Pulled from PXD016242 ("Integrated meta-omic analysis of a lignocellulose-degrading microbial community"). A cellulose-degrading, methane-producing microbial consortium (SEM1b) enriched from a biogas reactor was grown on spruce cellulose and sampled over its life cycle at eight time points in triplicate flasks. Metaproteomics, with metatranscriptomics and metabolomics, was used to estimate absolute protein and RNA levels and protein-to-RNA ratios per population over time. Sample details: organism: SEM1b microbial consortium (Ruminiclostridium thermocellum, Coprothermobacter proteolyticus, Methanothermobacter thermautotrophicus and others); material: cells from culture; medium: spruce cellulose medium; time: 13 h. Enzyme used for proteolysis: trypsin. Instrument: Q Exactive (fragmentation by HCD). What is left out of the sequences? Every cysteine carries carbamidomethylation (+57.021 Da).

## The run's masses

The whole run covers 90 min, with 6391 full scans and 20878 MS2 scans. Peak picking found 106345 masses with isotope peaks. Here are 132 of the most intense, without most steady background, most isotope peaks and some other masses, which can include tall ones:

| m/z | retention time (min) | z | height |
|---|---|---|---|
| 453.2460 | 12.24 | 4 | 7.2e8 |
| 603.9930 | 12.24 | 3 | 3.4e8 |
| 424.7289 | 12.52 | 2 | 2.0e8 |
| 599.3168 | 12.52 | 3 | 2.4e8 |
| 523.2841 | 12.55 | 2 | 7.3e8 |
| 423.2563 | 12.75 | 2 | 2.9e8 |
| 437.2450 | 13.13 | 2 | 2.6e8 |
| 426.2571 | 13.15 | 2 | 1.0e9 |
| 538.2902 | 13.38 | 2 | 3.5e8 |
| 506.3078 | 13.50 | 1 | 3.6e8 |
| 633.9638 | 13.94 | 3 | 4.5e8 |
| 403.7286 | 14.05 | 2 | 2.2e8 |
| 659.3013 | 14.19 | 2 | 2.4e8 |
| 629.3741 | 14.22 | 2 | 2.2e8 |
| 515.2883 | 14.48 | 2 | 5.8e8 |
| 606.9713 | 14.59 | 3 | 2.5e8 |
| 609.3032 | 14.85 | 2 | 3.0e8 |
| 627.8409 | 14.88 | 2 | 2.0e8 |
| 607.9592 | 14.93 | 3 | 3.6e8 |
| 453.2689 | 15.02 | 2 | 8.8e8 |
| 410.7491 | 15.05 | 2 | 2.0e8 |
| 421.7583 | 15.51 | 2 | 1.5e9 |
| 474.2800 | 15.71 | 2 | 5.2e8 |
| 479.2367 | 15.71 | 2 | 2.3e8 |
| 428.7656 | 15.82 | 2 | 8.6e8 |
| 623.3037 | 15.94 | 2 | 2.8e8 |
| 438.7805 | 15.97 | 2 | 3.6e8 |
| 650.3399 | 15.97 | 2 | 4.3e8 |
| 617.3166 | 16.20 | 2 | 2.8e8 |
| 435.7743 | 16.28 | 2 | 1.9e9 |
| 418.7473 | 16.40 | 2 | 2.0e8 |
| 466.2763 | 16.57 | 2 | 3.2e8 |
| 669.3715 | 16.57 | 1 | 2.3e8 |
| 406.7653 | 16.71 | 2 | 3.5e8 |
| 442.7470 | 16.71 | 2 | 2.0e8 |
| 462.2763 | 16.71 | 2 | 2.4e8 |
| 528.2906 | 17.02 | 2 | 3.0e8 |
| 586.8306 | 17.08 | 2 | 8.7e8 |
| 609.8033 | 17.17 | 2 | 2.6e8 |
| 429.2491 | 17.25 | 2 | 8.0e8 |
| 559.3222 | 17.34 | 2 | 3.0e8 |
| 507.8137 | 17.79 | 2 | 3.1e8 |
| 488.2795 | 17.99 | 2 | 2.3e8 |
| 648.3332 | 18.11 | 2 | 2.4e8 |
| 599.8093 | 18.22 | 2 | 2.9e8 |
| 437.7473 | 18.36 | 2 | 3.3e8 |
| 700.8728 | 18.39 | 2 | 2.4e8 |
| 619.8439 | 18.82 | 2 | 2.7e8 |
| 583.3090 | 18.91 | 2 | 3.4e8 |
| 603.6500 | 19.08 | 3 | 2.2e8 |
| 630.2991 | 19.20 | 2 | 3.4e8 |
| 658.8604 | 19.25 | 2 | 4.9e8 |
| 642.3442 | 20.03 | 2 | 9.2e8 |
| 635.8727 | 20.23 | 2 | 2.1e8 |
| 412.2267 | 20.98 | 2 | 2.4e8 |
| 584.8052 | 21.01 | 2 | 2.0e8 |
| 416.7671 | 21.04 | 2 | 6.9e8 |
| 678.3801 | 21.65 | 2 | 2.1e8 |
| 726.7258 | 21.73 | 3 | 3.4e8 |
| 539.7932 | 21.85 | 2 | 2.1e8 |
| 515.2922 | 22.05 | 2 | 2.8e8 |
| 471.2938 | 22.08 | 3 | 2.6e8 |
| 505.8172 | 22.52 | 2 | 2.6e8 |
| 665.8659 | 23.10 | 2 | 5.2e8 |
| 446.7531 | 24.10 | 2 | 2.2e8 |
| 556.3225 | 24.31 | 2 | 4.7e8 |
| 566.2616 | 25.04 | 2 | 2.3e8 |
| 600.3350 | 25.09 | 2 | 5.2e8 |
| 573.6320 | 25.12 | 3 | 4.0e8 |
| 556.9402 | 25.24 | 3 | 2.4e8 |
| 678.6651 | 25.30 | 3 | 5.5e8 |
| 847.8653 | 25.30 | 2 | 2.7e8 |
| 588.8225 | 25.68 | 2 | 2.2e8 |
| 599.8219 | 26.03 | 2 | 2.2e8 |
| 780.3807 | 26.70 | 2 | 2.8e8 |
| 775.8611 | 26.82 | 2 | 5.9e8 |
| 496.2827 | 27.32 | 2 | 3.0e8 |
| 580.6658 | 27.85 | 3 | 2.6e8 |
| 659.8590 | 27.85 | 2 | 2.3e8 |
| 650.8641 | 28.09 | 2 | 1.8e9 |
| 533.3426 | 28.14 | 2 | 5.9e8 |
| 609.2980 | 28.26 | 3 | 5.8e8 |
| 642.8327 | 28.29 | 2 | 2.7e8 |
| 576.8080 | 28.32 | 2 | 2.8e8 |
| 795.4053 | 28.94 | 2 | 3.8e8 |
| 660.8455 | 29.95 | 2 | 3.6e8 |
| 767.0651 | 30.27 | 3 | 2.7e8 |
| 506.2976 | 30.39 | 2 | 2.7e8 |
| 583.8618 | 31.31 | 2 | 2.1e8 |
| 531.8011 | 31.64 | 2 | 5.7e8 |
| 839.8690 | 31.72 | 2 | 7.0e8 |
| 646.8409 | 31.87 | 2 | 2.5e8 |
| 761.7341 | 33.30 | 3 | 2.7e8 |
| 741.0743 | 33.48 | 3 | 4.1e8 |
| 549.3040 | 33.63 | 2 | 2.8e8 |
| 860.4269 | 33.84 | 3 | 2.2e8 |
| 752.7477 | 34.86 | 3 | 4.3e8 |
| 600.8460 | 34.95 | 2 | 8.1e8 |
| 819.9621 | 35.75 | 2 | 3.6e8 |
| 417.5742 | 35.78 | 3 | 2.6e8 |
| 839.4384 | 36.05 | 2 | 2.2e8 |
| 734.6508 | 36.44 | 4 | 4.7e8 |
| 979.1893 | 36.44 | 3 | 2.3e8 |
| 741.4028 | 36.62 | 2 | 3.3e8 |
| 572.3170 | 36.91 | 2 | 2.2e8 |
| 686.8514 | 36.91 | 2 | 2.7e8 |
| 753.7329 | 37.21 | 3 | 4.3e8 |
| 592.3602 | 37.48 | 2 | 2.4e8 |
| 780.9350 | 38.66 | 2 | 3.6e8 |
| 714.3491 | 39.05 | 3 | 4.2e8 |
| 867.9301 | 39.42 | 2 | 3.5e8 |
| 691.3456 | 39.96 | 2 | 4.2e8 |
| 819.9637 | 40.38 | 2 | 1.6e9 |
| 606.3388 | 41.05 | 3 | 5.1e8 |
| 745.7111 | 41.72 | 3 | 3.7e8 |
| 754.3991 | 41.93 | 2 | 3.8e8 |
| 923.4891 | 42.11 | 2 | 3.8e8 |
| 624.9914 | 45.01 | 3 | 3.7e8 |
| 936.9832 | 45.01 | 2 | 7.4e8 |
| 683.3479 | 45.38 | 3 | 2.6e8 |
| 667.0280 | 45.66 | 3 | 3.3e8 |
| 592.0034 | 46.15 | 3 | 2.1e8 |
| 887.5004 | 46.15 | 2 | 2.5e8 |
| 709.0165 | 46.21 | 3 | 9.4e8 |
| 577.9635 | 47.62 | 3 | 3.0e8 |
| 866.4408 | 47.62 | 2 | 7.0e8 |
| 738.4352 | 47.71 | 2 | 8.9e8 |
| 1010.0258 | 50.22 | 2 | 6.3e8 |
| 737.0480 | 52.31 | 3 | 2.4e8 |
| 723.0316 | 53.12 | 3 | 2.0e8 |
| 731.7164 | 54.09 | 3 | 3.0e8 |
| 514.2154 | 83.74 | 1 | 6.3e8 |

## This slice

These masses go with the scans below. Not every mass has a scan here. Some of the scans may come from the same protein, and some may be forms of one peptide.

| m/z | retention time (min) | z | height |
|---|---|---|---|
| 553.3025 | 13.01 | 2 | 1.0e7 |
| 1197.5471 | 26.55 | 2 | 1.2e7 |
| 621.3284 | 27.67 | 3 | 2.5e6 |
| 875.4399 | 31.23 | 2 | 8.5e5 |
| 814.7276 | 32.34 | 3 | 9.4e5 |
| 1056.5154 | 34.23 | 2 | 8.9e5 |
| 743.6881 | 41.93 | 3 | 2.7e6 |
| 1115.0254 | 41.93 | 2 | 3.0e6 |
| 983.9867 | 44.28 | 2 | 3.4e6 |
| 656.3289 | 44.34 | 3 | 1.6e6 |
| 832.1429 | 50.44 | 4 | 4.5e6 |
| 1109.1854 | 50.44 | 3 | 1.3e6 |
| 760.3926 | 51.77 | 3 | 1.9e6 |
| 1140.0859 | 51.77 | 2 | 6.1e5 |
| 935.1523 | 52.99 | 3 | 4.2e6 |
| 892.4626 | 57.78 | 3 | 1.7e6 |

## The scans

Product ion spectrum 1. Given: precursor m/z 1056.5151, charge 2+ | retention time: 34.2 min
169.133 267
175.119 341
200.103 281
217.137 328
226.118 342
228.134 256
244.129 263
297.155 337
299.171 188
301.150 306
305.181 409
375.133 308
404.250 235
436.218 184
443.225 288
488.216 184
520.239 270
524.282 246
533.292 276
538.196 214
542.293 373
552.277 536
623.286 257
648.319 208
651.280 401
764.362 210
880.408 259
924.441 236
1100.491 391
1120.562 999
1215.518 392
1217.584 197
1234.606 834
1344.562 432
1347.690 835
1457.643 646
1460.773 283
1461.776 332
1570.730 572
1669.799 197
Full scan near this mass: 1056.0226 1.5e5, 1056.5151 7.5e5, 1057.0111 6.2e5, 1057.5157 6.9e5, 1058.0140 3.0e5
Proposed peptide: AATAQVILEDGYTMDEVTGK (high, 99%)
Source protein: S-adenosylmethionine synthase (mat, O27429, Methanothermobacter thermautotrophicus)
Peaks accounted for:
169.133 267 unknown
175.119 341 unknown
200.103 281 internal AQ
217.137 328 unknown
226.118 342 b3-H2O
228.134 256 internal QV
244.129 263 b3
297.155 337 b4-H2O
299.171 188 internal AQV
301.150 306 internal TAQ
305.181 409 y3
375.133 308 unknown
404.250 235 y4
436.218 184 unknown
443.225 288 b5
488.216 184 unknown
520.239 270 unknown
524.282 246 b6-H2O
533.292 276 y5
538.196 214 unknown
542.293 373 b6
552.277 536 unknown
623.286 257 unknown
648.319 208 y6
651.280 401 unknown
764.362 210 unknown
880.408 259 y8
924.441 236 unknown
1100.491 391 y10
1120.562 999 unknown
1215.518 392 y11
1217.584 197 unknown
1234.606 834 unknown
1344.562 432 y12
1347.690 835 unknown
1457.643 646 y13
1460.773 283 unknown
1461.776 332 unknown
1570.730 572 y14
1669.799 197 y15

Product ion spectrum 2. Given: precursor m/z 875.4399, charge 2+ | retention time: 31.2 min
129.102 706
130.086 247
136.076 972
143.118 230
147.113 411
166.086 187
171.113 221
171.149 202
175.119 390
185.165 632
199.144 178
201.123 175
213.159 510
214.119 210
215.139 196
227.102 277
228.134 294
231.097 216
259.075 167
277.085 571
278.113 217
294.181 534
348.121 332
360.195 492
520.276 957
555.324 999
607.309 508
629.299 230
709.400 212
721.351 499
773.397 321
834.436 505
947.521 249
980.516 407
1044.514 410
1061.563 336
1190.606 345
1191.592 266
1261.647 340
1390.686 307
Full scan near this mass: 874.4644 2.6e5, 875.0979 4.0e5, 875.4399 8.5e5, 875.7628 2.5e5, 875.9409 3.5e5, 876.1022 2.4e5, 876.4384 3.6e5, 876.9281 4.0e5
Proposed peptide: IVM(+15.99)EAENLLNSPEFK (high, 99%)
Source protein: S-adenosylmethionine synthase (mat, O27429, Methanothermobacter thermautotrophicus)
Peaks accounted for:
129.102 706 y1-H2O
130.086 247 y1-NH3
136.076 972 unknown
143.118 230 unknown
147.113 411 y1
166.086 187 unknown
171.113 221 unknown
171.149 202 unknown
175.119 390 unknown
185.165 632 a2
199.144 178 unknown
201.123 175 unknown
213.159 510 b2
214.119 210 unknown
215.139 196 unknown
227.102 277 internal PE
228.134 294 internal NL
231.097 216 unknown
259.075 167 internal M(+15.99)E-H2O
277.085 571 internal M(+15.99)E
278.113 217 unknown
294.181 534 y2
348.121 332 internal M(+15.99)EA
360.195 492 b3
520.276 957 y4
555.324 999 unknown
607.309 508 y5
629.299 230 unknown
709.400 212 unknown
721.351 499 y6
773.397 321 unknown
834.436 505 y7
947.521 249 y8
980.516 407 unknown
1044.514 410 unknown
1061.563 336 y9
1190.606 345 y10
1191.592 266 unknown
1261.647 340 y11
1390.686 307 y12

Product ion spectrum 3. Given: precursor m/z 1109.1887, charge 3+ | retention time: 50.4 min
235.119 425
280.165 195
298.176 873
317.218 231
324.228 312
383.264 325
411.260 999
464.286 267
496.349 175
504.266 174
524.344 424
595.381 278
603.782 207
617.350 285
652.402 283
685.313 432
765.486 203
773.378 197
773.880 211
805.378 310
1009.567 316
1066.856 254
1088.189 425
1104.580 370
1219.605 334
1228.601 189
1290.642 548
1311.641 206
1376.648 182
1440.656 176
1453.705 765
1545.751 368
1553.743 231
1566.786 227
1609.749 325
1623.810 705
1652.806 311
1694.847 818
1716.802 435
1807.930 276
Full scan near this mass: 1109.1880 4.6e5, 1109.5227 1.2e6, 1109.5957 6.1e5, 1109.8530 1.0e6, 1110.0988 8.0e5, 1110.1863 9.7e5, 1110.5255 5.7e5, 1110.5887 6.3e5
Proposed peptide: DRDIAM(+15.99)VFQNYALYPHM(+15.99)SVFDNMAFGLK (fairly high, 85%)
Source protein: ABC transporter related protein (Cthe_1862, A3DGK4, Acetivibrio thermocellus)
Peaks accounted for:
235.119 425 unknown
280.165 195 unknown
298.176 873 unknown
317.218 231 y3
324.228 312 unknown
383.264 325 unknown
411.260 999 unknown
464.286 267 y4
496.349 175 unknown
504.266 174 unknown
524.344 424 unknown
595.381 278 unknown
603.782 207 b10(2+)
617.350 285 unknown
652.402 283 unknown
685.313 432 b11(2+)
765.486 203 unknown
773.378 197 y14-CH4SO(2+)
773.880 211 y14-CH4SO(2+) M+1
805.378 310 y14(2+)
1009.567 316 unknown
1066.856 254 unknown
1088.189 425 unknown
1104.580 370 unknown
1219.605 334 unknown
1228.601 189 y11
1290.642 548 unknown
1311.641 206 y12-CH4SO
1376.648 182 unknown
1440.656 176 b12
1453.705 765 unknown
1545.751 368 y14-CH4SO
1553.743 231 b13
1566.786 227 unknown
1609.749 325 y14
1623.810 705 unknown
1652.806 311 b14-CH4SO
1694.847 818 unknown
1716.802 435 b14
1807.930 276 unknown

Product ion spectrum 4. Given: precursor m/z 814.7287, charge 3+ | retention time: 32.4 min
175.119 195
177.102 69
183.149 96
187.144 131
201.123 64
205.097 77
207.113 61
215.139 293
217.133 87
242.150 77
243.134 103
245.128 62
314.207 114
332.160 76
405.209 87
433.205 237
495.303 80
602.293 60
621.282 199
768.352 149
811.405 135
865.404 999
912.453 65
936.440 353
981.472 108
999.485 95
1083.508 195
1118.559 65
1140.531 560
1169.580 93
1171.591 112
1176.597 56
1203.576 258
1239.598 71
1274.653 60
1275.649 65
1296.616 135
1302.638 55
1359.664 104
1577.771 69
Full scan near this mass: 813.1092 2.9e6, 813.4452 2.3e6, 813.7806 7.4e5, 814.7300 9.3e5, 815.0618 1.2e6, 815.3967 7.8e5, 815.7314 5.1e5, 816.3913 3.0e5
Proposed peptide: GRAPLSNDTSFGVGFAPFSETER (high, 99%)
Source protein: S-adenosylmethionine synthase (mat, O27429, Methanothermobacter thermautotrophicus)
Peaks accounted for:
175.119 195 y1
177.102 69 internal FG-CO
183.149 96 unknown
187.144 131 unknown
201.123 64 internal LS
205.097 77 internal FG
207.113 61 unknown
215.139 293 unknown
217.133 87 internal PF-CO
242.150 77 unknown
243.134 103 unknown
245.128 62 internal PF
314.207 114 unknown
332.160 76 internal PFS
405.209 87 y3
433.205 237 y7(2+)
495.303 80 b5
602.293 60 b12(2+)
621.282 199 y5
768.352 149 y6
811.405 135 b8
865.404 999 y7
912.453 65 b9
936.440 353 y8
981.472 108 b10-H2O
999.485 95 b10
1083.508 195 y9
1118.559 65 unknown
1140.531 560 y10
1169.580 93 unknown
1171.591 112 unknown
1176.597 56 unknown
1203.576 258 b12
1239.598 71 y11
1274.653 60 a13
1275.649 65 a13 M+1
1296.616 135 y12
1302.638 55 b13
1359.664 104 b14
1577.771 69 b16

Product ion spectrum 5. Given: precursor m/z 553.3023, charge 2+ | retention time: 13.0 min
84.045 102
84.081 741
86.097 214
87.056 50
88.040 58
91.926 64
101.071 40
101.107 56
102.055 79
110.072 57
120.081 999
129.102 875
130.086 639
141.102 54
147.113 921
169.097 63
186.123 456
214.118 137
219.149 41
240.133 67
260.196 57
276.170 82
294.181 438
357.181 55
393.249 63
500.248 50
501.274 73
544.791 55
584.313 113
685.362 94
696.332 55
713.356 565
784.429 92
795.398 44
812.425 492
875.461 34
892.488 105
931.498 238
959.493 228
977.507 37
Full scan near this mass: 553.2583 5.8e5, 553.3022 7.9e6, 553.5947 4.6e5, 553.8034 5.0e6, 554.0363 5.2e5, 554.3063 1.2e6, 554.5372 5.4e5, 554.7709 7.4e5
Proposed peptide: NVVRDEVFK (high, 99%)
Source protein: S-adenosylmethionine synthase (mat, O27429, Methanothermobacter thermautotrophicus)
Peaks accounted for:
84.045 102 immonium E-H2O
84.081 741 immonium K-NH3
86.097 214 unknown
87.056 50 a1
88.040 58 immonium D
91.926 64 unknown
101.071 40 unknown
101.107 56 immonium K
102.055 79 immonium E
110.072 57 unknown
120.081 999 immonium F
129.102 875 y1-H2O
130.086 639 y1-NH3
141.102 54 unknown
147.113 921 y1
169.097 63 unknown
186.123 456 a2
214.118 137 b2
219.149 41 unknown
240.133 67 unknown
260.196 57 unknown
276.170 82 y2-H2O
294.181 438 y2
357.181 55 b6(2+)
393.249 63 y3
500.248 50 internal VRDE
501.274 73 unknown
544.791 55 p-NH3(2+)
584.313 113 b5
685.362 94 a6
696.332 55 b6-NH3
713.356 565 b6
784.429 92 a7
795.398 44 b7-NH3
812.425 492 b7
875.461 34 y7-NH3
892.488 105 y7
931.498 238 a8
959.493 228 b8
977.507 37 unknown

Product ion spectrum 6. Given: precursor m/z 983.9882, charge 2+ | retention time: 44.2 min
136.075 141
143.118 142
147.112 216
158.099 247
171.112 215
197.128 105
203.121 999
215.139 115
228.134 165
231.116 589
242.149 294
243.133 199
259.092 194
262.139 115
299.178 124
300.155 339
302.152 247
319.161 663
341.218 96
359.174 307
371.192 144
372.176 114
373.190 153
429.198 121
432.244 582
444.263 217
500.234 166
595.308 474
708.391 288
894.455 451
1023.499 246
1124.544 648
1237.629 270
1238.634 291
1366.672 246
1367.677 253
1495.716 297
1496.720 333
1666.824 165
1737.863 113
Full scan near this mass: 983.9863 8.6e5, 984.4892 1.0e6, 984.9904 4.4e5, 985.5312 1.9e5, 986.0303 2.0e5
Proposed peptide: MVAGLEEITEGELYIGDK (high, 99%)
Source protein: ABC transporter related protein (Cthe_1862, A3DGK4, Acetivibrio thermocellus)
Peaks accounted for:
136.075 141 immonium Y
143.118 142 internal VA-CO
147.112 216 y1
158.099 247 unknown
171.112 215 internal VA
197.128 105 internal IT-H2O
203.121 999 a2
215.139 115 internal IT
228.134 165 internal VAG
231.116 589 b2
242.149 294 internal AGL
243.133 199 internal LE
259.092 194 internal EE
262.139 115 y2
299.178 124 unknown
300.155 339 internal GLE
302.152 247 b3
319.161 663 y3
341.218 96 internal VAGL
359.174 307 b4
371.192 144 internal AGLE
372.176 114 internal LEE
373.190 153 unknown
429.198 121 internal GLEE
432.244 582 y4
444.263 217 unknown
500.234 166 unknown
595.308 474 y5
708.391 288 y6
894.455 451 y8
1023.499 246 y9
1124.544 648 y10
1237.629 270 y11
1238.634 291 y11 M+1
1366.672 246 y12
1367.677 253 y12 M+1
1495.716 297 y13
1496.720 333 y13 M+1
1666.824 165 unknown
1737.863 113 unknown

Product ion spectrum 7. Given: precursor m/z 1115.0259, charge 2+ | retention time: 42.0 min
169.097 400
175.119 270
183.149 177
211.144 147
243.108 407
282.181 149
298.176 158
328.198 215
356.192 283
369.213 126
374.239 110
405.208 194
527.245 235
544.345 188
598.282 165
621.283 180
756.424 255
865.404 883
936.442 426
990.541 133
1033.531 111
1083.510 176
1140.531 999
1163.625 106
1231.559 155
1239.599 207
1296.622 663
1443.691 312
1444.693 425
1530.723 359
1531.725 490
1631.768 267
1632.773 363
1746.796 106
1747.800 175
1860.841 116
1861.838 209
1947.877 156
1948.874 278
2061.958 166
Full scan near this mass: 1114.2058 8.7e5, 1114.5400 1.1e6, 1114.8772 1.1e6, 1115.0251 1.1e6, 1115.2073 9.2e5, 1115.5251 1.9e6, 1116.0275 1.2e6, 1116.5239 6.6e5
Compared with scan 4, the neutral mass is about 213.13 Da lighter. Recurring here: that scan's y3, y5, y7, y8, y9, y10, y11 and y12. Shifted by that mass: scan 4's b5 to 282.18 (b3 here), b8 to 598.28 (b6 here).
Proposed peptide: APLSNDTSFGVGFAPFSETER (high, 99%)
Source protein: S-adenosylmethionine synthase (mat, O27429, Methanothermobacter thermautotrophicus)
Peaks accounted for:
169.097 400 b2
175.119 270 y1
183.149 177 internal PL-CO
211.144 147 internal PL
243.108 407 unknown
282.181 149 b3
298.176 158 internal PLS
328.198 215 unknown
356.192 283 unknown
369.213 126 b4
374.239 110 unknown
405.208 194 y3
527.245 235 internal PLSND
544.345 188 unknown
598.282 165 b6
621.283 180 y5
756.424 255 unknown
865.404 883 y7
936.442 426 y8
990.541 133 unknown
1033.531 111 unknown
1083.510 176 y9
1140.531 999 y10
1163.625 106 unknown
1231.559 155 unknown
1239.599 207 y11
1296.622 663 y12
1443.691 312 y13
1444.693 425 y13 M+1
1530.723 359 y14
1531.725 490 y14 M+1
1631.768 267 y15
1632.773 363 y15 M+1
1746.796 106 y16
1747.800 175 y16 M+1
1860.841 116 y17
1861.838 209 y17 M+1
1947.877 156 y18
1948.874 278 y18 M+1
2061.958 166 unknown

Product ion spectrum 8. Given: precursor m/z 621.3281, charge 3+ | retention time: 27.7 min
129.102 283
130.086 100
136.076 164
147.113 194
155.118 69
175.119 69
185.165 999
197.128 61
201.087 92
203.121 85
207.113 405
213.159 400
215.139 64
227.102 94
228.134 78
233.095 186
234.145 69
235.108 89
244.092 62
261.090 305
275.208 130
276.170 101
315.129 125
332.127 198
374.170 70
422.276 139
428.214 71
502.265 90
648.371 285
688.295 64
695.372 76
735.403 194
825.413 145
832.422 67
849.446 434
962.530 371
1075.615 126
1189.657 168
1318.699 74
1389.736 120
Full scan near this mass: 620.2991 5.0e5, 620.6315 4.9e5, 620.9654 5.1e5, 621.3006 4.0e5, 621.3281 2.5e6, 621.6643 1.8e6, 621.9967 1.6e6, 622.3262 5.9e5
Proposed peptide: IVMEAENLLNSPEFKK (high, 99%)
Source protein: S-adenosylmethionine synthase (mat, O27429, Methanothermobacter thermautotrophicus)
Peaks accounted for:
129.102 283 y1-H2O
130.086 100 y1-NH3
136.076 164 unknown
147.113 194 y1
155.118 69 unknown
175.119 69 unknown
185.165 999 a2
197.128 61 unknown
201.087 92 internal EA
203.121 85 unknown
207.113 405 unknown
213.159 400 b2
215.139 64 unknown
227.102 94 internal PE
228.134 78 internal NL
233.095 186 internal ME-CO
234.145 69 unknown
235.108 89 unknown
244.092 62 internal EN
261.090 305 internal ME
275.208 130 y2
276.170 101 internal FK
315.129 125 internal AEN
332.127 198 internal MEA
374.170 70 internal PEF
422.276 139 y3
428.214 71 internal AENL
502.265 90 internal PEFK
648.371 285 y5
688.295 64 unknown
695.372 76 y12(2+)
735.403 194 y6
825.413 145 y14(2+)
832.422 67 y7-NH3
849.446 434 y7
962.530 371 y8
1075.615 126 y9
1189.657 168 y10
1318.699 74 y11
1389.736 120 y12

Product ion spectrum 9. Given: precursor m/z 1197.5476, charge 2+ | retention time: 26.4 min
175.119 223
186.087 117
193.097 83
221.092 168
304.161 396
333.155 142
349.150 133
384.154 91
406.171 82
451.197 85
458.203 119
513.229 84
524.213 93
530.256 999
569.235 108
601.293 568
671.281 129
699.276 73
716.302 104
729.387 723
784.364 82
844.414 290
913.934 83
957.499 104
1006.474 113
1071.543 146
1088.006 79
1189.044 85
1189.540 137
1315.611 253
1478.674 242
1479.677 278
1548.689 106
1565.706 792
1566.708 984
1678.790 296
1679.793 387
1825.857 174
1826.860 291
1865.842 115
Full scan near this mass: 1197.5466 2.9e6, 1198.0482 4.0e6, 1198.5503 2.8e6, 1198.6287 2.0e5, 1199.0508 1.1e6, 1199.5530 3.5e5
Proposed peptide: no confident match

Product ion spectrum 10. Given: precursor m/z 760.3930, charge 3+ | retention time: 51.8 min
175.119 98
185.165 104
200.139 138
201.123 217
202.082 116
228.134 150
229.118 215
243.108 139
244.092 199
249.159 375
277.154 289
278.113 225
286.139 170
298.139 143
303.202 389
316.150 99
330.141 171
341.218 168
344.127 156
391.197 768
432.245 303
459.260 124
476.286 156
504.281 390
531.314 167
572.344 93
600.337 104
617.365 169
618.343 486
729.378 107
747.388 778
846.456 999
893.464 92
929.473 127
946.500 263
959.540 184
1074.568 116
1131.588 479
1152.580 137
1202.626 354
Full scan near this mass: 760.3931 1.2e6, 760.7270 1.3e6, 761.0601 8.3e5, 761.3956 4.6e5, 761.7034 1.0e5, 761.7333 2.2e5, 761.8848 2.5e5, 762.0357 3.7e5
Proposed peptide: IYNLLSNQMAGDIVESVEGVK (high, 99%)
Source protein: S-adenosylmethionine synthase (mat, O27429, Methanothermobacter thermautotrophicus)
Peaks accounted for:
175.119 98 unknown
185.165 104 unknown
200.139 138 internal NL-CO
201.123 217 internal LS
202.082 116 internal SN
228.134 150 internal NL
229.118 215 internal DI
243.108 139 internal NQ
244.092 199 internal AGD
249.159 375 a2
277.154 289 b2
278.113 225 internal YN
286.139 170 internal GDI
298.139 143 internal VES-H2O
303.202 389 y3
316.150 99 internal VES
330.141 171 internal SNQ
341.218 168 internal NLL
344.127 156 unknown
391.197 768 b3
432.245 303 y4
459.260 124 unknown
476.286 156 a4
504.281 390 b4
531.314 167 y5
572.344 93 unknown
600.337 104 b5-NH3
617.365 169 b5
618.343 486 y6
729.378 107 y7-H2O
747.388 778 y7
846.456 999 y8
893.464 92 unknown
929.473 127 b8-NH3
946.500 263 b8
959.540 184 y9
1074.568 116 y10
1131.588 479 y11
1152.580 137 unknown
1202.626 354 y12

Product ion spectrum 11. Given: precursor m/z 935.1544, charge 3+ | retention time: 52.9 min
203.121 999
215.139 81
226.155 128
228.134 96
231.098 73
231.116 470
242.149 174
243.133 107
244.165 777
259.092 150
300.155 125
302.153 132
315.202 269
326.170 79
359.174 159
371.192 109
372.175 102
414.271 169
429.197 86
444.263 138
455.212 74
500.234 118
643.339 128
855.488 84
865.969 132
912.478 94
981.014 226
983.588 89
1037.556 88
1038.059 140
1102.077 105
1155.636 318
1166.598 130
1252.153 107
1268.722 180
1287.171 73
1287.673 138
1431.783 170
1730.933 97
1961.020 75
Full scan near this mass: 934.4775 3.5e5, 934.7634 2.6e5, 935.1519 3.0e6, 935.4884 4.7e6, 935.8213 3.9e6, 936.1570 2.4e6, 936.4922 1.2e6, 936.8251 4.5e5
Compared with scan 6, this peptide measures about 836.48 Da heavier. Shared peaks include scan 6's b2, b3 and b4. Moved by the same mass: that scan's y1 to 983.59 (y9 here), y3 to 1155.64 (y11 here), y4 to 1268.72 (y12 here), y5 to 1431.78 (y13 here), y8 to 1730.93 (y16 here).
Proposed peptide: MVAGLEEITEGELYIGDKLVNDVAPK (high, 99%)
Source protein: ABC transporter related protein (Cthe_1862, A3DGK4, Acetivibrio thermocellus)
Peaks accounted for:
203.121 999 a2
215.139 81 internal IT
226.155 128 y2-H2O
228.134 96 internal VAG
231.098 73 internal TE
231.116 470 b2
242.149 174 internal AGL
243.133 107 internal LE
244.165 777 y2
259.092 150 internal EE
300.155 125 internal GLE
302.153 132 b3
315.202 269 y3
326.170 79 unknown
359.174 159 b4
371.192 109 internal AGLE
372.175 102 internal LEE
414.271 169 y4
429.197 86 internal GLEE
444.263 138 unknown
455.212 74 unknown
500.234 118 unknown
643.339 128 y6
855.488 84 y8
865.969 132 y16(2+)
912.478 94 unknown
981.014 226 y18(2+)
983.588 89 y9
1037.556 88 y19(2+)
1038.059 140 y19(2+) M+1
1102.077 105 y20(2+)
1155.636 318 y11
1166.598 130 y21(2+)
1252.153 107 unknown
1268.722 180 y12
1287.171 73 y24(2+)
1287.673 138 y24(2+) M+1
1431.783 170 y13
1730.933 97 y16
1961.020 75 y18

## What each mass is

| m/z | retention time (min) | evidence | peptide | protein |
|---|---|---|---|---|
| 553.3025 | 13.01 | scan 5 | NVVRDEVFK | mat |
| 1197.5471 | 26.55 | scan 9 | unassigned | - |
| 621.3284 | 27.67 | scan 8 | IVMEAENLLNSPEFKK | mat |
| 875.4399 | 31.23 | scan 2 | IVM(+15.99)EAENLLNSPEFK | mat |
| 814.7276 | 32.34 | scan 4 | GRAPLSNDTSFGVGFAPFSETER | mat |
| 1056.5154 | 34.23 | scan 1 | AATAQVILEDGYTMDEVTGK | mat |
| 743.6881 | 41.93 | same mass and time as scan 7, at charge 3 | APLSNDTSFGVGFAPFSETER | mat |
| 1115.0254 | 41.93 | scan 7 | APLSNDTSFGVGFAPFSETER | mat |
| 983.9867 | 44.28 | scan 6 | MVAGLEEITEGELYIGDK | ABC transporter related protein (A3DGK4) |
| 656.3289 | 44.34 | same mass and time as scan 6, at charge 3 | MVAGLEEITEGELYIGDK | ABC transporter related protein (A3DGK4) |
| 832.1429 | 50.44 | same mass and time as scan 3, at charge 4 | DRDIAM(+15.99)VFQNYALYPHM(+15.99)SVFDNMAFGLK | ABC transporter related protein (A3DGK4) |
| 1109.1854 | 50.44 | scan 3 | DRDIAM(+15.99)VFQNYALYPHM(+15.99)SVFDNMAFGLK | ABC transporter related protein (A3DGK4) |
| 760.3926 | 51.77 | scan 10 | IYNLLSNQMAGDIVESVEGVK | mat |
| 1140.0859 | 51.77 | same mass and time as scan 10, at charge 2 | IYNLLSNQMAGDIVESVEGVK | mat |
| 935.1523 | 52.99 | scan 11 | MVAGLEEITEGELYIGDKLVNDVAPK | ABC transporter related protein (A3DGK4) |
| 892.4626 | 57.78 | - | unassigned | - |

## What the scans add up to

- Scans 1, 2, 4, 5, 7, 8 and 10: 7 peptides of S-adenosylmethionine synthase (mat, O27429, Methanothermobacter thermautotrophicus). These scans cover residues 149-187, 231-239, 316-336 and 355-374 of its 401 residues.
- Scans 3, 6 and 11: 3 peptides of ABC transporter related protein (Cthe_1862, A3DGK4, Acetivibrio thermocellus). These scans cover residues 49-102 of its 370 residues.